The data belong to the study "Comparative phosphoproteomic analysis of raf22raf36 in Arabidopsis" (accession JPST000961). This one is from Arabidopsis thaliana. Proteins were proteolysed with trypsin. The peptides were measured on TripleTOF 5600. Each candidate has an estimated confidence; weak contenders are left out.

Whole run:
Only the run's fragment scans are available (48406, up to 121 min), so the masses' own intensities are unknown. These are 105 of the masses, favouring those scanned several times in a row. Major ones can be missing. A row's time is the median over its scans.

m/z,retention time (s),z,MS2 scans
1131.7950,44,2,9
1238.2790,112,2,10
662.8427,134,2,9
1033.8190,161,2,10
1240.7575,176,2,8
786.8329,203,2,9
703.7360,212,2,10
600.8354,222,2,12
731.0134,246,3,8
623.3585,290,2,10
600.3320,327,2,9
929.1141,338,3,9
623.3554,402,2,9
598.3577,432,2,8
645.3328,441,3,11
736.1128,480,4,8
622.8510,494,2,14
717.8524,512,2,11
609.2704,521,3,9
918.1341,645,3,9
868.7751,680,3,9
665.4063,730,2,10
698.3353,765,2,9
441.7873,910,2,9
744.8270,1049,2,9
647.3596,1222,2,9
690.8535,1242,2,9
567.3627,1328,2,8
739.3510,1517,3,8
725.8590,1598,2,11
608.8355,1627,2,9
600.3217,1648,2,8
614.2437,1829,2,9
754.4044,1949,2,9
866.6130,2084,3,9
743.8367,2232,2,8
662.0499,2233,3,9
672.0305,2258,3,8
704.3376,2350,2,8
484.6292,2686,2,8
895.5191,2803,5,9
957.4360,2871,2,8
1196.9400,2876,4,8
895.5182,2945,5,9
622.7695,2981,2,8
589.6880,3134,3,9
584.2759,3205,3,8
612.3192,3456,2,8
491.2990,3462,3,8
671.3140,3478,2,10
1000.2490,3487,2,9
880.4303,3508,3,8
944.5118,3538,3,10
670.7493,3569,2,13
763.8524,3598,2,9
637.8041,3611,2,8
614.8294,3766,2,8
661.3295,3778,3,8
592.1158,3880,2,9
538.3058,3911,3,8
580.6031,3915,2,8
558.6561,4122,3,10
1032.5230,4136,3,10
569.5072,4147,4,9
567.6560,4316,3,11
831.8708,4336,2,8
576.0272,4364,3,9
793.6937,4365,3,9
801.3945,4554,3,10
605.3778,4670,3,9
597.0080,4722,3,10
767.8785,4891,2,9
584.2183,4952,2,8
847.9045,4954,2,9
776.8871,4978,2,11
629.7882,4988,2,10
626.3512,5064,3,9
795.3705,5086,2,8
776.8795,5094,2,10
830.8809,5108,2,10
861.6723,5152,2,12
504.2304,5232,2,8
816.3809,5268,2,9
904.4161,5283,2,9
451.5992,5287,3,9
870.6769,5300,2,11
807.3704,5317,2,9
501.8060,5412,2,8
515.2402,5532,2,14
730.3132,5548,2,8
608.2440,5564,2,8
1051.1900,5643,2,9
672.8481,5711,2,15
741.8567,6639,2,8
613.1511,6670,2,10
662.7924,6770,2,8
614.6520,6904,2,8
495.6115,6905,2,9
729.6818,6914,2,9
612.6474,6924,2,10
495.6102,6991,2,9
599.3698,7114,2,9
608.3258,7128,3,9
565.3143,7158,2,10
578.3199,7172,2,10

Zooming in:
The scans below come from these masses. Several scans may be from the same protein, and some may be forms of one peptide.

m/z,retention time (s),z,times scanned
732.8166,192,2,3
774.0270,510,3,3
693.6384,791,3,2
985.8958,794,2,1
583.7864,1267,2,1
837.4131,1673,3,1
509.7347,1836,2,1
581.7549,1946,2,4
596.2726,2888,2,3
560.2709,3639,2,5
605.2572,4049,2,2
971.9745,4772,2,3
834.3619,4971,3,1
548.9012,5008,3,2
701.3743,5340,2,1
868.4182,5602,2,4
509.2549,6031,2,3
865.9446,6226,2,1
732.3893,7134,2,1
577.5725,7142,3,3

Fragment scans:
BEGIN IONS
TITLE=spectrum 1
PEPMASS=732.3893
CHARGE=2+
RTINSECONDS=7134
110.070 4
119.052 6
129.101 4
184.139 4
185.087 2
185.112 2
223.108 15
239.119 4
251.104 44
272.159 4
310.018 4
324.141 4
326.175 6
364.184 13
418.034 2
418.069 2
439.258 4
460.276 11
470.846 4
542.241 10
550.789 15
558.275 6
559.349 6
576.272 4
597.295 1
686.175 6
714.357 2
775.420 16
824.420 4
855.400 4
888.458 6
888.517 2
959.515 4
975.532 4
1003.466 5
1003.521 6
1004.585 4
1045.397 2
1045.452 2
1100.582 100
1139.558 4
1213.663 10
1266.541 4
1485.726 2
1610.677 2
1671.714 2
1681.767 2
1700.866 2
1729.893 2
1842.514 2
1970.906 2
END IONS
Peak assignments: 129.101 is y1-H2O, 223.108 is a2, 251.104 is b2, 364.184 is b3, 460.276 is y4, 542.241 is internal PDLTD, 550.789 is y10^2, 559.349 is y5, 576.272 is b5, 775.420 is y7, 888.517 is y8, 1003.521 is y9, 1100.582 is y10, 1213.663 is y11
Sequences that fit:
1) SYLPDLTDVELAK (prob. 0.99)

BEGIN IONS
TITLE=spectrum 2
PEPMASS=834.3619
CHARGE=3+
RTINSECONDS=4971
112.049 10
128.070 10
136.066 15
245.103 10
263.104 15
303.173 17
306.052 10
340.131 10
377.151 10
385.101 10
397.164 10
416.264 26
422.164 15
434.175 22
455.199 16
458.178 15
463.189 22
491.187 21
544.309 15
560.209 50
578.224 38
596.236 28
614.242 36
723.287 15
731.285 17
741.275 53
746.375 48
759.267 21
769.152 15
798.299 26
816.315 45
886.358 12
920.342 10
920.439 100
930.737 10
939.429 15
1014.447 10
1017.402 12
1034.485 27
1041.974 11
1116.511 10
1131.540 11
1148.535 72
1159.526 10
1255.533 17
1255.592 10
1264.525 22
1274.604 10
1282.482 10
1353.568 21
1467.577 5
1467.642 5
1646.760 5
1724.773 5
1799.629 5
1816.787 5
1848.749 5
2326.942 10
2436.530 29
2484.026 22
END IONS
Peak assignments: 303.173 is y2, 416.264 is y3, 746.375 is y6, 920.439 is y8, 939.429 is b10-H3PO4, 1034.485 is y9, 1148.535 is y10, 1282.482 is b13, 1353.568 is b14, 1467.577 is b15, 2326.942 is b23
Sequences that fit:
1) AGT(+79.97)ENGRPSSSSAANNSSSDQIQR (prob. 0.50)
2) AGTENGRPS(+79.97)SSSAANNSSSDQIQR (prob. 0.15)
3) AGTENGRPSS(+79.97)SSAANNSSSDQIQR (prob. 0.10)
4) AGTENGRPSSS(+79.97)SAANNSSSDQIQR (prob. 0.10)
Positional isomers that this scan does not fully resolve.

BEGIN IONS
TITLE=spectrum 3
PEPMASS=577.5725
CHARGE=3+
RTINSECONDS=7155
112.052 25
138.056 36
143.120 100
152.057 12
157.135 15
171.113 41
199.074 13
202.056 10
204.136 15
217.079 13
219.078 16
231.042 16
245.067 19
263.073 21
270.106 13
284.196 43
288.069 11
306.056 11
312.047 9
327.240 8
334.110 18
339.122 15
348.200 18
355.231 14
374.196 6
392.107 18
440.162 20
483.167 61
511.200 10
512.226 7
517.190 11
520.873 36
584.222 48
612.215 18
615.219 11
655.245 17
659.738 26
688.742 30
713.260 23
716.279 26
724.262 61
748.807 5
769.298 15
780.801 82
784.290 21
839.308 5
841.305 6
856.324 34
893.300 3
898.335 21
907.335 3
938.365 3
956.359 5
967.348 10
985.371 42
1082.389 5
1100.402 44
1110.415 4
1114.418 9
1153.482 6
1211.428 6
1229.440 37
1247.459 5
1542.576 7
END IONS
Peak assignments: 143.120 is a2, 171.113 is b2, 204.136 is y2, 219.078 is internal AM(+15.99), 284.196 is b3, 327.240 is a4, 355.231 is b4, 520.873 is y12^3, 612.215 is y3, 615.219 is y9^2, 688.742 is y10^2, 713.260 is y4, 724.262 is y11^2, 748.807 is y12-CH4SO^2, 780.801 is y12^2, 784.290 is y5, 898.335 is y6, 967.348 is y7-H2O, 985.371 is y7, 1114.418 is y8, 1211.428 is y9-H2O, 1229.440 is y9, 1542.576 is y12-H2O
Sequences that fit:
1) GILAM(+15.99)DESNATC(+305.07)GK (prob. 0.90)

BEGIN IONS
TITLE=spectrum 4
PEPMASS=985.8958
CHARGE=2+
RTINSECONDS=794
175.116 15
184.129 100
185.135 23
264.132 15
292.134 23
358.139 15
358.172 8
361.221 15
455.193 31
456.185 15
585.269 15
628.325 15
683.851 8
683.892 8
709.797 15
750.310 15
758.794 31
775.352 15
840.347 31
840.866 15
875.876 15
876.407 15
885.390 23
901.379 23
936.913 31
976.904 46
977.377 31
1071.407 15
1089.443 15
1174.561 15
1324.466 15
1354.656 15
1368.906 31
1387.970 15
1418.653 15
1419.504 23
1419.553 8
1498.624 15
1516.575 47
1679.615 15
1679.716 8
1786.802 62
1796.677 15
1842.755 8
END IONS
Peak assignments: 175.116 is y1, 264.132 is a2, 292.134 is b2, 361.221 is y3, 455.193 is b3, 750.310 is b6-NH3, 758.794 is y13^2, 840.347 is y14^2, 936.913 is parent-H3PO4^2, 976.904 is parent-H2O^2, 977.377 is parent-NH3^2, 1071.407 is y9-H2O, 1089.443 is y9, 1419.553 is y12, 1516.575 is y13, 1679.615 is b14-H2O, 1796.677 is b15, 1842.755 is y15
Sequences that fit:
1) QYYPSQDESM(+15.99)S(+79.97)PTSVR (prob. 0.55)
2) QYYPSQDESM(+15.99)SPT(+79.97)SVR (prob. 0.20)
3) QYYPSQDES(+79.97)M(+15.99)SPTSVR (prob. 0.10)
Positional isomers that this scan does not fully resolve.

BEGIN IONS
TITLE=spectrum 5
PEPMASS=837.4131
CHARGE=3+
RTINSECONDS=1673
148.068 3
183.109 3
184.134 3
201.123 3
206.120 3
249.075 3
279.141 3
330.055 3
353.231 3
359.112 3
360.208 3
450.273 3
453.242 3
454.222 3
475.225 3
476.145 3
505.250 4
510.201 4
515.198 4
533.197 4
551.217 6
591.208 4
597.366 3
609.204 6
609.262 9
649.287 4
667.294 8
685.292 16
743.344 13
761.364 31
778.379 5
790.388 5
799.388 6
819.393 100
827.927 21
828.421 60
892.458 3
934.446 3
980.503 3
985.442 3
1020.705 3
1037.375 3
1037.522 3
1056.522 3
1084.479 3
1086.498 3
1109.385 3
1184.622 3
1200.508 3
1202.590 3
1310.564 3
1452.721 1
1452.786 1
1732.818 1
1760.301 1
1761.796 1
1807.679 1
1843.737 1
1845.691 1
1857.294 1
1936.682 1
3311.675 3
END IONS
Peak assignments: no assignments
Sequences that fit: no confident match

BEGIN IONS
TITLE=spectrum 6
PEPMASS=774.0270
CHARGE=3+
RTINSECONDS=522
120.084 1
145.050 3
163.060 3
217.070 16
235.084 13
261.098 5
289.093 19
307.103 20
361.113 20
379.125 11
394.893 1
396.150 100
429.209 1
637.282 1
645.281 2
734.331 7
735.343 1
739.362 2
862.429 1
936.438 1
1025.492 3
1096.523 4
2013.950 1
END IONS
Peak assignments: 637.282 is y6, 734.331 is y7, 862.429 is y8, 1025.492 is y9, 1096.523 is y10
Sequences that fit:
1) QVQC(+305.07)ISFIAYKPPSFTDA (prob. 0.35)

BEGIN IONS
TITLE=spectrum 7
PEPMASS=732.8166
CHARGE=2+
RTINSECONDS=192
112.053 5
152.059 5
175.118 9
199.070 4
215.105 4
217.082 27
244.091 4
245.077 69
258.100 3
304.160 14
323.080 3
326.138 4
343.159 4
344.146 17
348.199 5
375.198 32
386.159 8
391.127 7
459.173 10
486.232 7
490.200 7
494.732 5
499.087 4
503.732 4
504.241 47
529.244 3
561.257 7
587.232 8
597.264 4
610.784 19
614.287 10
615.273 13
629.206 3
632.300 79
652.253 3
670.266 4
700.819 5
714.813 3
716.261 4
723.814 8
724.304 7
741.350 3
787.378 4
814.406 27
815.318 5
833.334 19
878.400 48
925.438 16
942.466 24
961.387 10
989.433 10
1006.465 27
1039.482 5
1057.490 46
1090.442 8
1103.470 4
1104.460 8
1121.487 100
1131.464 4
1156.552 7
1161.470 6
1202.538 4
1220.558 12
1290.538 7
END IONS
Peak assignments: 175.118 is y1, 217.082 is a2, 244.091 is internal DQ, 245.077 is b2, 304.160 is y2, 326.138 is b3-H2O, 343.159 is internal VDQ, 344.146 is b3, 375.198 is y3, 391.127 is internal DQM(+15.99), 459.173 is b4, 486.232 is y4-H2O, 490.200 is internal VDQM(+15.99), 494.732 is y8-H2O^2, 503.732 is y8^2, 504.241 is y4, 561.257 is y9^2, 587.232 is b5, 610.784 is y10^2, 614.287 is y5-H2O, 615.273 is y5-NH3, 632.300 is y5, 670.266 is b6-CH4SO, 700.819 is parent-CH4SO^2, 716.261 is b6-H2O, 723.814 is parent-H2O^2, 724.304 is parent-NH3^2, 814.406 is y7-CH4SO, 815.318 is b7-H2O, 833.334 is b7, 878.400 is y7, 942.466 is y8-CH4SO, 961.387 is b8, 989.433 is y8-NH3, 1006.465 is y8, 1057.490 is y9-CH4SO, 1090.442 is b9, 1103.470 is y9-H2O, 1104.460 is y9-NH3, 1121.487 is y9, 1156.552 is y10-CH4SO, 1161.470 is b10, 1202.538 is y10-H2O, 1220.558 is y10
Sequences that fit:
1) DEVDQM(+15.99)VQEAER (prob. 0.99)

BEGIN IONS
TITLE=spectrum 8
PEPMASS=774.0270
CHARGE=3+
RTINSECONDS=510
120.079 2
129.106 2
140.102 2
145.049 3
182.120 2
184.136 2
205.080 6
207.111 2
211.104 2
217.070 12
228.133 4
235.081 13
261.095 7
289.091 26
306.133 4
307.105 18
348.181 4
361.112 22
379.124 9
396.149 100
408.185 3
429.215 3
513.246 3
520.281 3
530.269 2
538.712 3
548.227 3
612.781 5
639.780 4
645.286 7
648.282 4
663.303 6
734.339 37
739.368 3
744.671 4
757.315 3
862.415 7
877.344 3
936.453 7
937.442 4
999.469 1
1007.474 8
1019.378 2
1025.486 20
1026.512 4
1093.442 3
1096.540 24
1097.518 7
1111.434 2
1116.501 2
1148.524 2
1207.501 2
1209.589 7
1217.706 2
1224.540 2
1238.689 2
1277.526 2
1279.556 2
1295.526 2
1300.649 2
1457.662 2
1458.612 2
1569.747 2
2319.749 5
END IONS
Peak assignments: 120.079 is Imm-F, 205.080 is y2, 211.104 is b2-NH3, 228.133 is b2, 306.133 is y3, 513.246 is y9^2, 548.227 is internal PSFTD, 645.286 is internal PPSFTD, 734.339 is y7, 862.415 is y8, 877.344 is b5, 999.469 is b15-NH3^2, 1007.474 is y9-H2O, 1025.486 is y9, 1093.442 is b7-H2O, 1096.540 is y10, 1111.434 is b7, 1207.501 is b8-NH3, 1209.589 is y11, 1224.540 is b8, 1458.612 is b10
Sequences that fit:
1) QVQC(+305.07)ISFIAYKPPSFTDA (prob. 0.85)

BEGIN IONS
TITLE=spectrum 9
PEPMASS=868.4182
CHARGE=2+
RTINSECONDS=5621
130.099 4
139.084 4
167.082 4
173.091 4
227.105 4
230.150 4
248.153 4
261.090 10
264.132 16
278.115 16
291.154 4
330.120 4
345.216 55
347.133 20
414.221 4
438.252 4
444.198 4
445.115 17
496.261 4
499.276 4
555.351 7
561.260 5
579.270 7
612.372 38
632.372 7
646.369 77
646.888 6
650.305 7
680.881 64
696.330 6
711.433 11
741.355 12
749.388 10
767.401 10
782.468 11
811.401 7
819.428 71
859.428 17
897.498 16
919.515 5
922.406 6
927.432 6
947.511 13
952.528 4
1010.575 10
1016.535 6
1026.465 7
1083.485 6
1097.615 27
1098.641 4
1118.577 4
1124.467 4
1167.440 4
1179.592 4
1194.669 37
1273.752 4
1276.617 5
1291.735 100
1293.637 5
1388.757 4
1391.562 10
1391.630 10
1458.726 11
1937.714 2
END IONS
Peak assignments: 230.150 is y2-H2O, 261.090 is b2-NH3, 278.115 is b2, 345.216 is y3, 347.133 is b3-H3PO4, 445.115 is b3, 555.351 is y5, 612.372 is y6, 646.369 is y13^2, 680.881 is y14-H3PO4^2, 711.433 is y7, 741.355 is b7-H3PO4, 782.468 is y8, 811.401 is y15^2, 819.428 is parent-H3PO4^2, 859.428 is parent-H2O^2, 897.498 is y9, 927.432 is b9-H3PO4, 1010.575 is y10, 1097.615 is y11, 1124.467 is b10, 1194.669 is y12, 1291.735 is y13, 1293.637 is b13-H3PO4, 1391.630 is b13, 1458.726 is y14
Sequences that fit:
1) NYS(+79.97)PPSIDAVGPIPTK (prob. 0.99)

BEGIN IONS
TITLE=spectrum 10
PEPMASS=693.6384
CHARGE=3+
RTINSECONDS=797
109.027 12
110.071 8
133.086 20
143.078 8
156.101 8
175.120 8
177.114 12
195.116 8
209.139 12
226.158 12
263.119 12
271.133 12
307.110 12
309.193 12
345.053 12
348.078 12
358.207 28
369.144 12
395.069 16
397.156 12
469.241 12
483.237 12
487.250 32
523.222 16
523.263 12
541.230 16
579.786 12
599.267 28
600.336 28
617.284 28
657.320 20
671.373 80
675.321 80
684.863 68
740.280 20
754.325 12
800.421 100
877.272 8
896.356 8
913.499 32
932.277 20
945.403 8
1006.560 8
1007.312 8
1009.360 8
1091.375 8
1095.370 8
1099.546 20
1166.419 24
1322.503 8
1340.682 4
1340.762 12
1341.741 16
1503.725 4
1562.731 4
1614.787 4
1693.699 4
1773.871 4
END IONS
Peak assignments: 358.207 is y4, 369.144 is b4-NH3, 469.241 is y5-H2O, 487.250 is y5, 600.336 is y6, 671.373 is y7, 754.325 is y12^2, 800.421 is y8, 913.499 is y9, 1095.370 is b8, 1166.419 is b9
Sequences that fit:
1) AAQDSVC(+305.07)DAIEAIEGGPK (prob. 0.90)

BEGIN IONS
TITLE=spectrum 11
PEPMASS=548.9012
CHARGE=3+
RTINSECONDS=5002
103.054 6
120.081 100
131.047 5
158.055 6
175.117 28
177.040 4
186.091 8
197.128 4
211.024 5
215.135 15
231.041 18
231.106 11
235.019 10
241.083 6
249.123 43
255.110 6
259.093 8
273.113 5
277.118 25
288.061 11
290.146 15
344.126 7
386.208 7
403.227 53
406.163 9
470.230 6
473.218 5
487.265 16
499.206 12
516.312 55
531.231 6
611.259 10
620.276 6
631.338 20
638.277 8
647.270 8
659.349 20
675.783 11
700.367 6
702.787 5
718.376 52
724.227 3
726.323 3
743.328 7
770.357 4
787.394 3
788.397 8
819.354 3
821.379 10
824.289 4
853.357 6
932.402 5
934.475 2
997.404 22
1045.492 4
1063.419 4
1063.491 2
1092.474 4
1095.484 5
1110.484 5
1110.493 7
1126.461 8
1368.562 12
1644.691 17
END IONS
Peak assignments: 120.081 is Imm-F, 175.117 is y1, 241.083 is internal EE-H2O, 249.123 is a2, 259.093 is internal EE, 277.118 is b2, 290.146 is y2, 386.208 is y3-NH3, 403.227 is y3, 406.163 is b3, 516.312 is y4, 611.259 is y8-H2O^2, 620.276 is y8^2, 631.338 is y5, 675.783 is y9-H2O^2, 700.367 is y6-H2O, 718.376 is y6, 724.227 is internal LC(+305.07)SD, 1126.461 is y7, 1368.562 is y9, 1644.691 is parent
Sequences that fit:
1) FEELC(+305.07)SDLLDR (prob. 0.85)

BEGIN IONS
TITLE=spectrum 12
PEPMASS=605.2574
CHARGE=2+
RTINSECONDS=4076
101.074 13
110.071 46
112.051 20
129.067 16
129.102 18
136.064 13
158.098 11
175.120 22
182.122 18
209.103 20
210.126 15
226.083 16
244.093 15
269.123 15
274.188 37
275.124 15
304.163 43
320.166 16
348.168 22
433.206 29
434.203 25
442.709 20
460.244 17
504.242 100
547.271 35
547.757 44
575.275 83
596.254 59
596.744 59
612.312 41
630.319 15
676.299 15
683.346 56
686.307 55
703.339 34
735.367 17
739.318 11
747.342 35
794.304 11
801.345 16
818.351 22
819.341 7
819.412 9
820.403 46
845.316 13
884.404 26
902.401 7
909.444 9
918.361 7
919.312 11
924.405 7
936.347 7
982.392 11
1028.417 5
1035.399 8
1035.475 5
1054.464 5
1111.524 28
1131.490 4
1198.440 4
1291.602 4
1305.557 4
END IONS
Peak assignments: 110.071 is Imm-H, 175.120 is y1, 210.126 is b2-H2O, 274.188 is y2, 348.168 is b3-NH3, 442.709 is y8-H3PO4^2, 460.244 is y4, 596.254 is parent-H2O^2, 596.744 is parent-NH3^2, 676.299 is y6-H3PO4, 747.342 is y7-H3PO4, 845.316 is y7, 884.404 is y8-H3PO4, 919.312 is b8-NH3, 936.347 is b8, 982.392 is y8, 1035.399 is b9
Sequences that fit:
1) QVHAS(+79.97)M(+15.99)GEVR (prob. 0.99)

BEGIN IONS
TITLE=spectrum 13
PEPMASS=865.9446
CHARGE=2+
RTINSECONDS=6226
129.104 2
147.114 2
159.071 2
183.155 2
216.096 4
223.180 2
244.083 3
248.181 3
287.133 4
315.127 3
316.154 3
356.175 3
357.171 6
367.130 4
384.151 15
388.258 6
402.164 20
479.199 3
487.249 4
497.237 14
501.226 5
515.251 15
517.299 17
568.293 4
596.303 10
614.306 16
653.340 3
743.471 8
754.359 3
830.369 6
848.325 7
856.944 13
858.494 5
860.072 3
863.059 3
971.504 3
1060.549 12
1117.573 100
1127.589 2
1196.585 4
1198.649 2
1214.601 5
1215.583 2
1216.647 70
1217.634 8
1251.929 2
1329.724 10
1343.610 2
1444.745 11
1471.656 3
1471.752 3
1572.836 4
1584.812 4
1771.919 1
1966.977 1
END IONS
Peak assignments: 129.104 is y1-H2O, 147.114 is y1, 216.096 is b3, 287.133 is b4, 384.151 is b5-H2O, 388.258 is y3, 402.164 is b5, 487.249 is a6, 497.237 is b6-H2O, 515.251 is b6, 517.299 is y4, 596.303 is b7-H2O, 614.306 is b7, 743.471 is y6, 856.944 is parent-H2O^2, 858.494 is y7, 1060.549 is y9, 1117.573 is y10, 1196.585 is b13-H2O, 1198.649 is y11-H2O, 1214.601 is b13, 1216.647 is y11, 1329.724 is y12, 1343.610 is b14, 1444.745 is y13, 1572.836 is y15
Sequences that fit:
1) SAGADIVGSDDLIEQIK (prob. 0.99)

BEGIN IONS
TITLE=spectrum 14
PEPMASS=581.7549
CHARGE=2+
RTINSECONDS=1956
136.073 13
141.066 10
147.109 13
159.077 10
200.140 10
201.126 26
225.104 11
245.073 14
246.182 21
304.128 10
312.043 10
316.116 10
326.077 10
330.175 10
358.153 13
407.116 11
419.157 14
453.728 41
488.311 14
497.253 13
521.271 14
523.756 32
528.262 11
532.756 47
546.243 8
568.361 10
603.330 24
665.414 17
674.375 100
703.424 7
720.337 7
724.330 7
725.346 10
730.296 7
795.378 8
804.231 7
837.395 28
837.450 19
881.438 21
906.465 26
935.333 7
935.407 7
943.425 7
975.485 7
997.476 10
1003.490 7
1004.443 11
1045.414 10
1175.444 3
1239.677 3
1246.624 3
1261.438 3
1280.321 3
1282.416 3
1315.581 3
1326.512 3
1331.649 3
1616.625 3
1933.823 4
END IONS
Peak assignments: 136.073 is Imm-Y, 141.066 is b2-H2O, 159.077 is b2, 246.182 is y2, 316.116 is internal ADE, 326.077 is b3, 453.728 is y8-H3PO4^2, 488.311 is y4, 497.253 is y9-H3PO4^2, 532.756 is parent-H3PO4^2, 546.243 is y9^2, 603.330 is y5, 674.375 is y6, 804.231 is b7, 837.450 is y7, 906.465 is y8-H3PO4, 1004.443 is y8
Sequences that fit:
1) ASS(+79.97)YADELVK (prob. 0.99)

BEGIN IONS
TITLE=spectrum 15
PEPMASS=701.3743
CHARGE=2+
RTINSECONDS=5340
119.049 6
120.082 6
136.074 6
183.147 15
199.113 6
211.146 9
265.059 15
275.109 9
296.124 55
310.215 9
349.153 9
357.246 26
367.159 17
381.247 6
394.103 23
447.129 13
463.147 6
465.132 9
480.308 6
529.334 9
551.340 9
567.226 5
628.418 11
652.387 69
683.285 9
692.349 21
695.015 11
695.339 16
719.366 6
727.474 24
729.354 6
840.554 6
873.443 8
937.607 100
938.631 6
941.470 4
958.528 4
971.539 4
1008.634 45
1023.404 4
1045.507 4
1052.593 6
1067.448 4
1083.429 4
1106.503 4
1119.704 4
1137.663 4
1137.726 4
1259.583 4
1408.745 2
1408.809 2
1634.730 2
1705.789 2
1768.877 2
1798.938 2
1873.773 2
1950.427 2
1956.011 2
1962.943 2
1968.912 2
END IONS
Peak assignments: 183.147 is internal PL-CO, 211.146 is internal PL, 265.059 is b2, 296.124 is b3-H3PO4, 357.246 is y3, 367.159 is b4-H3PO4, 381.247 is internal APLV, 394.103 is b3, 447.129 is b4-H2O, 465.132 is b4, 529.334 is y5, 652.387 is parent-H3PO4^2, 727.474 is y7, 840.554 is y8, 937.607 is y9, 1008.634 is y10, 1045.507 is b10
Sequences that fit:
1) S(+79.97)PEAPLVVATPLK (prob. 0.99)

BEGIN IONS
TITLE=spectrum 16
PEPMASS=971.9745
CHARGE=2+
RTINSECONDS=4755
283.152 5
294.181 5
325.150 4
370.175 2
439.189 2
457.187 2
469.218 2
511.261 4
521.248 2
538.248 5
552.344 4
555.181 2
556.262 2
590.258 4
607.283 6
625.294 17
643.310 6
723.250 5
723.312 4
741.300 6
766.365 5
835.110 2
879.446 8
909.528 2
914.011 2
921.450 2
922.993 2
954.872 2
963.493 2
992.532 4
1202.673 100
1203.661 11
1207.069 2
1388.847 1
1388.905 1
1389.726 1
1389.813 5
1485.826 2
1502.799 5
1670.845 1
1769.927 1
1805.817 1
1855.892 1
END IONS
Peak assignments: 294.181 is y2, 538.248 is y4, 555.181 is b5, 643.310 is b7-H3PO4, 766.365 is y6, 879.446 is y7, 922.993 is parent-H3PO4^2, 992.532 is y8, 1202.673 is y10, 1502.799 is y13
Sequences that fit:
1) S(+79.97)SSVNSVPLILDIEDFK (prob. 0.40)
2) SS(+79.97)SVNSVPLILDIEDFK (prob. 0.30)
3) SSS(+79.97)VNSVPLILDIEDFK (prob. 0.25)
Positional isomers that this scan does not fully resolve.

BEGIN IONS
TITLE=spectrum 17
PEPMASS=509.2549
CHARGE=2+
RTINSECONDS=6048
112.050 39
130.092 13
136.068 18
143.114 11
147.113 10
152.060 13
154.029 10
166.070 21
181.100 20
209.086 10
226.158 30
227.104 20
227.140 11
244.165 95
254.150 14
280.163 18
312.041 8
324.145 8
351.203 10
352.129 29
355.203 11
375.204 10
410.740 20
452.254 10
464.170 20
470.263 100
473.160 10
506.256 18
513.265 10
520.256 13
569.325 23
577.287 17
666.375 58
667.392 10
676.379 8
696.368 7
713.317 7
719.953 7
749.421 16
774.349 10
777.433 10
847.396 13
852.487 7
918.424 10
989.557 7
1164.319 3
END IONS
Peak assignments: 147.113 is y1, 227.104 is internal PE, 227.140 is y2-NH3, 244.165 is y2, 254.150 is b3-H3PO4, 351.203 is b4-H3PO4, 352.129 is b3, 355.203 is y3-H2O, 410.740 is y8-H3PO4^2, 452.254 is y4-H2O, 470.263 is y4, 569.325 is y5, 666.375 is y6, 676.379 is b7-H3PO4, 749.421 is y7-H3PO4, 774.349 is b7, 847.396 is y7, 918.424 is y8
Sequences that fit:
1) VAT(+79.97)PVPEPK (prob. 0.99)

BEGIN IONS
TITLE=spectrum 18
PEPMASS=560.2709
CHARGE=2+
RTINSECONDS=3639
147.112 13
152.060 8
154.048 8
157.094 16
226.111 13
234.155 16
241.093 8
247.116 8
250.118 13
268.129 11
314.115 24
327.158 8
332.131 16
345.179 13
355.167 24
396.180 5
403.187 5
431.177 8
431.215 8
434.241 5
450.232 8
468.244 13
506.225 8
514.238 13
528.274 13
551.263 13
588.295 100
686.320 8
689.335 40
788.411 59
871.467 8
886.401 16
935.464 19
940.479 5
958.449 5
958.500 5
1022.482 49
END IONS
Peak assignments: 147.112 is y1, 268.129 is b3-CH4SO, 314.115 is b3-H2O, 332.131 is b3, 345.179 is y7^2, 468.244 is b5-CH4SO, 514.238 is b5-H2O, 528.274 is parent-CH4SO^2, 551.263 is parent-H2O^2, 588.295 is y6, 686.320 is b7, 689.335 is y7, 788.411 is y8, 886.401 is b9, 935.464 is y9, 1022.482 is y10
Sequences that fit:
1) PSM(+15.99)VTPGAESK (prob. 0.99)

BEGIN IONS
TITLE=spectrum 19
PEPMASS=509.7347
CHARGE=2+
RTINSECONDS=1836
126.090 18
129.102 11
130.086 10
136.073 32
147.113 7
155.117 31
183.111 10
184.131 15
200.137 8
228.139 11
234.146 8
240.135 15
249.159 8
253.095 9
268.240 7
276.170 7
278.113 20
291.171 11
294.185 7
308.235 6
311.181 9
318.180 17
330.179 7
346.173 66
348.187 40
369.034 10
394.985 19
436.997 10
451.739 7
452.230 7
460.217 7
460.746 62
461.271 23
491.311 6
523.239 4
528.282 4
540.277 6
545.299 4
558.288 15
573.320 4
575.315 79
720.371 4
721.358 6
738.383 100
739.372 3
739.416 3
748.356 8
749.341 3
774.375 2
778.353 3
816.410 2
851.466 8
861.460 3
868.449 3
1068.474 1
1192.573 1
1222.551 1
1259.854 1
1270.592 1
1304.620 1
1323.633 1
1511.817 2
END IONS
Peak assignments: 129.102 is y1-H2O, 130.086 is y1-NH3, 136.073 is Imm-Y, 147.113 is y1, 183.111 is b2-H3PO4, 234.146 is y2, 253.095 is a2, 278.113 is internal YN, 291.171 is y3, 330.179 is y4-H2O, 346.173 is b3-H3PO4, 348.187 is y4, 460.217 is b4-H3PO4, 460.746 is parent-H3PO4^2, 461.271 is y5, 558.288 is y6-NH3, 575.315 is y6, 720.371 is y7-H2O, 721.358 is y7-NH3, 738.383 is y7, 774.375 is b8-H3PO4, 851.466 is y8
Sequences that fit:
1) S(+79.97)LYNLGGSK (prob. 0.99)

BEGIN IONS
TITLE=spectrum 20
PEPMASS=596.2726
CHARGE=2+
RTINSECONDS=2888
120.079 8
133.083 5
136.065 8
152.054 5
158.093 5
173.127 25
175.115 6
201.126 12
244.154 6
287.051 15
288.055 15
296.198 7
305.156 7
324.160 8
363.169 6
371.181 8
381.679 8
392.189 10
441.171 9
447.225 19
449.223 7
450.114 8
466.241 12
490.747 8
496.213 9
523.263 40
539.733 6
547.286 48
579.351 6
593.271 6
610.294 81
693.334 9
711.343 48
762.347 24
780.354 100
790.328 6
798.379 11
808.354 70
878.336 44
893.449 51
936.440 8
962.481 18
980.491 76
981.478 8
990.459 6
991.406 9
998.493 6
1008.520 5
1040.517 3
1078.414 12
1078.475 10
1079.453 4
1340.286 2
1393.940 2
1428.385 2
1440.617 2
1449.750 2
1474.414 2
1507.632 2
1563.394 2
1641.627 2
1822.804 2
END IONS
Peak assignments: 120.079 is Imm-F, 158.093 is y1-NH3, 173.127 is a2, 201.126 is b2, 296.198 is b3-H2O, 305.156 is y2-NH3, 392.189 is y3-NH3, 447.225 is y9-H3PO4^2, 449.223 is y4-NH3, 466.241 is y4, 490.747 is y10-H3PO4^2, 496.213 is y9^2, 523.263 is y5, 539.733 is y10^2, 547.286 is parent-H3PO4^2, 593.271 is y6-NH3, 610.294 is y6, 693.334 is y7-H2O, 711.343 is y7, 780.354 is y8-H3PO4, 878.336 is y8, 893.449 is y9-H3PO4, 980.491 is y10-H3PO4, 991.406 is y9, 1078.475 is y10
Sequences that fit:
1) ISIS(+79.97)TSGGSFR (prob. 0.99)

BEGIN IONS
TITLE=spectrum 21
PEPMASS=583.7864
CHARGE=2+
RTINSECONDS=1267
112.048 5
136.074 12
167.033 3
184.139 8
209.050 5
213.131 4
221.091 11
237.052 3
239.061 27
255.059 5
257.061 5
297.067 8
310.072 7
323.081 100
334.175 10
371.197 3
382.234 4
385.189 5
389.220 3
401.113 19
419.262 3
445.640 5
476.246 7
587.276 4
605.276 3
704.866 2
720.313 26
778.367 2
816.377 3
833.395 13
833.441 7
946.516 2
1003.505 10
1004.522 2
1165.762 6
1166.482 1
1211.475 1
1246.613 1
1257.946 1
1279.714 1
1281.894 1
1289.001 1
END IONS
Peak assignments: 136.074 is Imm-Y, 221.091 is b2, 334.175 is b3, 476.246 is y4, 587.276 is y5-H2O, 720.313 is y6, 778.367 is b7, 816.377 is y7-NH3, 833.395 is y7, 1003.505 is y9
Sequences that fit:
1) YGLLDESQNK (prob. 0.99)

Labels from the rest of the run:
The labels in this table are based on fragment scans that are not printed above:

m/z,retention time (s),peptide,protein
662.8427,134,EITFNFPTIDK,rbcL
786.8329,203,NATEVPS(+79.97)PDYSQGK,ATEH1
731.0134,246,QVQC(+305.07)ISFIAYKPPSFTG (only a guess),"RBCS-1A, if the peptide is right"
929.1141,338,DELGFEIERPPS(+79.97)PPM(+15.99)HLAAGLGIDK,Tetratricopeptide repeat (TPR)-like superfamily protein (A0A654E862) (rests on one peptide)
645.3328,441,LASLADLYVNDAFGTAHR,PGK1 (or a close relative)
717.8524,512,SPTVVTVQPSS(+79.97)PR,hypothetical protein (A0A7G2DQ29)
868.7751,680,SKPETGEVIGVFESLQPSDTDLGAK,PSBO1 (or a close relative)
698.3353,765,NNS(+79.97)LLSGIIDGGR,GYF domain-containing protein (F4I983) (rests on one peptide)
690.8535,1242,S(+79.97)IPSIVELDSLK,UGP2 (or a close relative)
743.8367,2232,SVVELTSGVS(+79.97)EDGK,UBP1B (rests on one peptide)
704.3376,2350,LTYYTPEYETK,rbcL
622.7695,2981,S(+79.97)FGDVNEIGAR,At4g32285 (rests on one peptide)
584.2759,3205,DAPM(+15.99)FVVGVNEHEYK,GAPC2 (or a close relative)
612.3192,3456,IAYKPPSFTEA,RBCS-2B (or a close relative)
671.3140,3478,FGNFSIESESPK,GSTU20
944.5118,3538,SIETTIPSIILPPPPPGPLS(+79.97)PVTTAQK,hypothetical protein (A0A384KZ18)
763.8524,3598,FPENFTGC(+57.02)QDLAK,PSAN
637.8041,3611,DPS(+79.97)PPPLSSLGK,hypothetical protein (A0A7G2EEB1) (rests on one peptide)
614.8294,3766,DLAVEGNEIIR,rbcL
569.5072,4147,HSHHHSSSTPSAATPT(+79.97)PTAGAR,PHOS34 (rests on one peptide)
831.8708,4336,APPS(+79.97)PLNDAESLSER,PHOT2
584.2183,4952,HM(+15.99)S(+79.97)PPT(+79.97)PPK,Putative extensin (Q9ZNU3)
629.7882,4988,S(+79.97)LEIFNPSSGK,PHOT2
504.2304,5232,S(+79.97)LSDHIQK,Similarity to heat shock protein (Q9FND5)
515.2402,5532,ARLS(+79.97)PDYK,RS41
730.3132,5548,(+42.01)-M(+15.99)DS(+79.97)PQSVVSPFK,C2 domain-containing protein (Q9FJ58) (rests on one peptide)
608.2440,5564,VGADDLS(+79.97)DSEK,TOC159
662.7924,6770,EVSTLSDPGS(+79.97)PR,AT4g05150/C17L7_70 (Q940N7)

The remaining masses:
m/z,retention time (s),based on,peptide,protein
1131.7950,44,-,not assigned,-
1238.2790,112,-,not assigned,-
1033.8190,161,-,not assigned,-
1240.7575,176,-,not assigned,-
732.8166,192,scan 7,DEVDQM(+15.99)VQEAER,HSP70-6
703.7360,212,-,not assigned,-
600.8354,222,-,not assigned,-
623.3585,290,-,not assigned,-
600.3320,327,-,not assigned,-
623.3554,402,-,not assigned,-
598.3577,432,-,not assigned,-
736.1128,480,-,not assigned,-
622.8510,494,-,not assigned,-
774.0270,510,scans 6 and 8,QVQC(+305.07)ISFIAYKPPSFTDA,RBCS-1B
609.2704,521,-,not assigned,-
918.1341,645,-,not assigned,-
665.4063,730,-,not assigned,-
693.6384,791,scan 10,AAQDSVC(+305.07)DAIEAIEGGPK,CPX1
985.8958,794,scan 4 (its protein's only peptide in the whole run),QYYPSQDESM(+15.99)S(+79.97)PTSVR (site uncertain),NAP1 (rests on one peptide)
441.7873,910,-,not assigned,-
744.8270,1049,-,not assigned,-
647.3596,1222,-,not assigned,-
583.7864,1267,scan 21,YGLLDESQNK,RPS9B
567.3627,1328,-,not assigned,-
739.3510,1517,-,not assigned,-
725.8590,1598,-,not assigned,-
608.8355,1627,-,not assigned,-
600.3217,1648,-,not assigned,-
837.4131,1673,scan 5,not assigned,-
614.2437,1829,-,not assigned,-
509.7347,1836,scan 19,S(+79.97)LYNLGGSK,"KRT5 of Homo sapiens (or a close relative), a contaminant"
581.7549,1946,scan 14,ASS(+79.97)YADELVK,FBA2
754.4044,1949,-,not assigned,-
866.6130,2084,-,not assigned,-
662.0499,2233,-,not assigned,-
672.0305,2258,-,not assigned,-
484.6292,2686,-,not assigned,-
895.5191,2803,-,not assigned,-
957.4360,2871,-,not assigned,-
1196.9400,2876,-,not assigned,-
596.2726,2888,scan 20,ISIS(+79.97)TSGGSFR,"KRT5 of Homo sapiens (or a close relative), a contaminant"
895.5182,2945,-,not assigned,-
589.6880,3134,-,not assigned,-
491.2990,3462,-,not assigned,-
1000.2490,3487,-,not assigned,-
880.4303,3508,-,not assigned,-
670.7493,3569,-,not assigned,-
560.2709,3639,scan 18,PSM(+15.99)VTPGAESK,FBA2
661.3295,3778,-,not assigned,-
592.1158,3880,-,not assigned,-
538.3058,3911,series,"probably a PEG-type polymer or detergent, in a series 44.026 Da apart in neutral mass",-
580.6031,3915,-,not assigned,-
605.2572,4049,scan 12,QVHAS(+79.97)M(+15.99)GEVR,SRK2B
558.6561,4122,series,"probably a PEG-type polymer or detergent, in a series 44.026 Da apart in neutral mass",-
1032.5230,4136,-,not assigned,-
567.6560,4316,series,"probably a PEG-type polymer or detergent, in a series 44.026 Da apart in neutral mass",-
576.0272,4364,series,"probably a PEG-type polymer or detergent, in a series 44.026 Da apart in neutral mass",-
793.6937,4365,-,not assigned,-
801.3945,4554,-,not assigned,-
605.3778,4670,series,"probably a PEG-type polymer or detergent, in a series 44.026 Da apart in neutral mass",-
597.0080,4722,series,"probably a PEG-type polymer or detergent, in a series 44.026 Da apart in neutral mass",-
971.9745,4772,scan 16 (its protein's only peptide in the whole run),S(+79.97)SSVNSVPLILDIEDFK (site uncertain),SEC10a (or a close relative) (rests on one peptide)
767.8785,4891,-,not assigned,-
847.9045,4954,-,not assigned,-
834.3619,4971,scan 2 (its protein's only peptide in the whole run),AGT(+79.97)ENGRPSSSSAANNSSSDQIQR (site uncertain),TPR2 (rests on one peptide)
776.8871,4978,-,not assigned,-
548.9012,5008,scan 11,FEELC(+305.07)SDLLDR,HSP70-7 (or a close relative)
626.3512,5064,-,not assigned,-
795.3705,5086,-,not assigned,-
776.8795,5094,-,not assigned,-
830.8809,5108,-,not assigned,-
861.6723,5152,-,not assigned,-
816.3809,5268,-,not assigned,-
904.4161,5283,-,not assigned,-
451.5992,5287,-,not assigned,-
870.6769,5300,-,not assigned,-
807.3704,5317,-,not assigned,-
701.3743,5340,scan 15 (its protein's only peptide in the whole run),S(+79.97)PEAPLVVATPLK,Uncharacterized protein (A0A5S9XDM0) (rests on one peptide)
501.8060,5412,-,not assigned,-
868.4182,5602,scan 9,NYS(+79.97)PPSIDAVGPIPTK,ISTL1
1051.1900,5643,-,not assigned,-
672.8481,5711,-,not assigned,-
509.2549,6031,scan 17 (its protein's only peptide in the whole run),VAT(+79.97)PVPEPK,Predicted proline-rich protein (Q9M0H8) (rests on one peptide)
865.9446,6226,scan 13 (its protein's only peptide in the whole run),SAGADIVGSDDLIEQIK,RPL1 (rests on one peptide)
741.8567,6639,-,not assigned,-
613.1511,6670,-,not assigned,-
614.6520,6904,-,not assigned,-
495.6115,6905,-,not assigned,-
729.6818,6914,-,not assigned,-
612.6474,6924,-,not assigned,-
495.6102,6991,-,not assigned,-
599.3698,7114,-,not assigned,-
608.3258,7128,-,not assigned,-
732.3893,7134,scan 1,SYLPDLTDVELAK,RBCS-1B
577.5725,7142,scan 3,GILAM(+15.99)DESNATC(+305.07)GK,FBA2
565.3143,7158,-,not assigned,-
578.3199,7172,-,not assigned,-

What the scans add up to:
- Scans 1 and 8: 2 peptides of Ribulose bisphosphate carboxylase small subunit 1B, chloroplastic (RBCS-1B, P10796). These scans cover residues 71-83 and 164-181 of its 181 residues. Scan 6 may belong here too.
- Scans 3, 14 and 18: 3 peptides of Fructose-bisphosphate aldolase 2, chloroplastic (FBA2, Q944G9). These scans cover residues 48-57, 68-81 and 268-278 of its 398 residues.
- Scans 19 and 20: 2 peptides of Keratin, type II cytoskeletal 5 (KRT5, P13647, Homo sapiens), a common contaminant. These scans cover residues 64-72 and 74-84 of its 590 residues.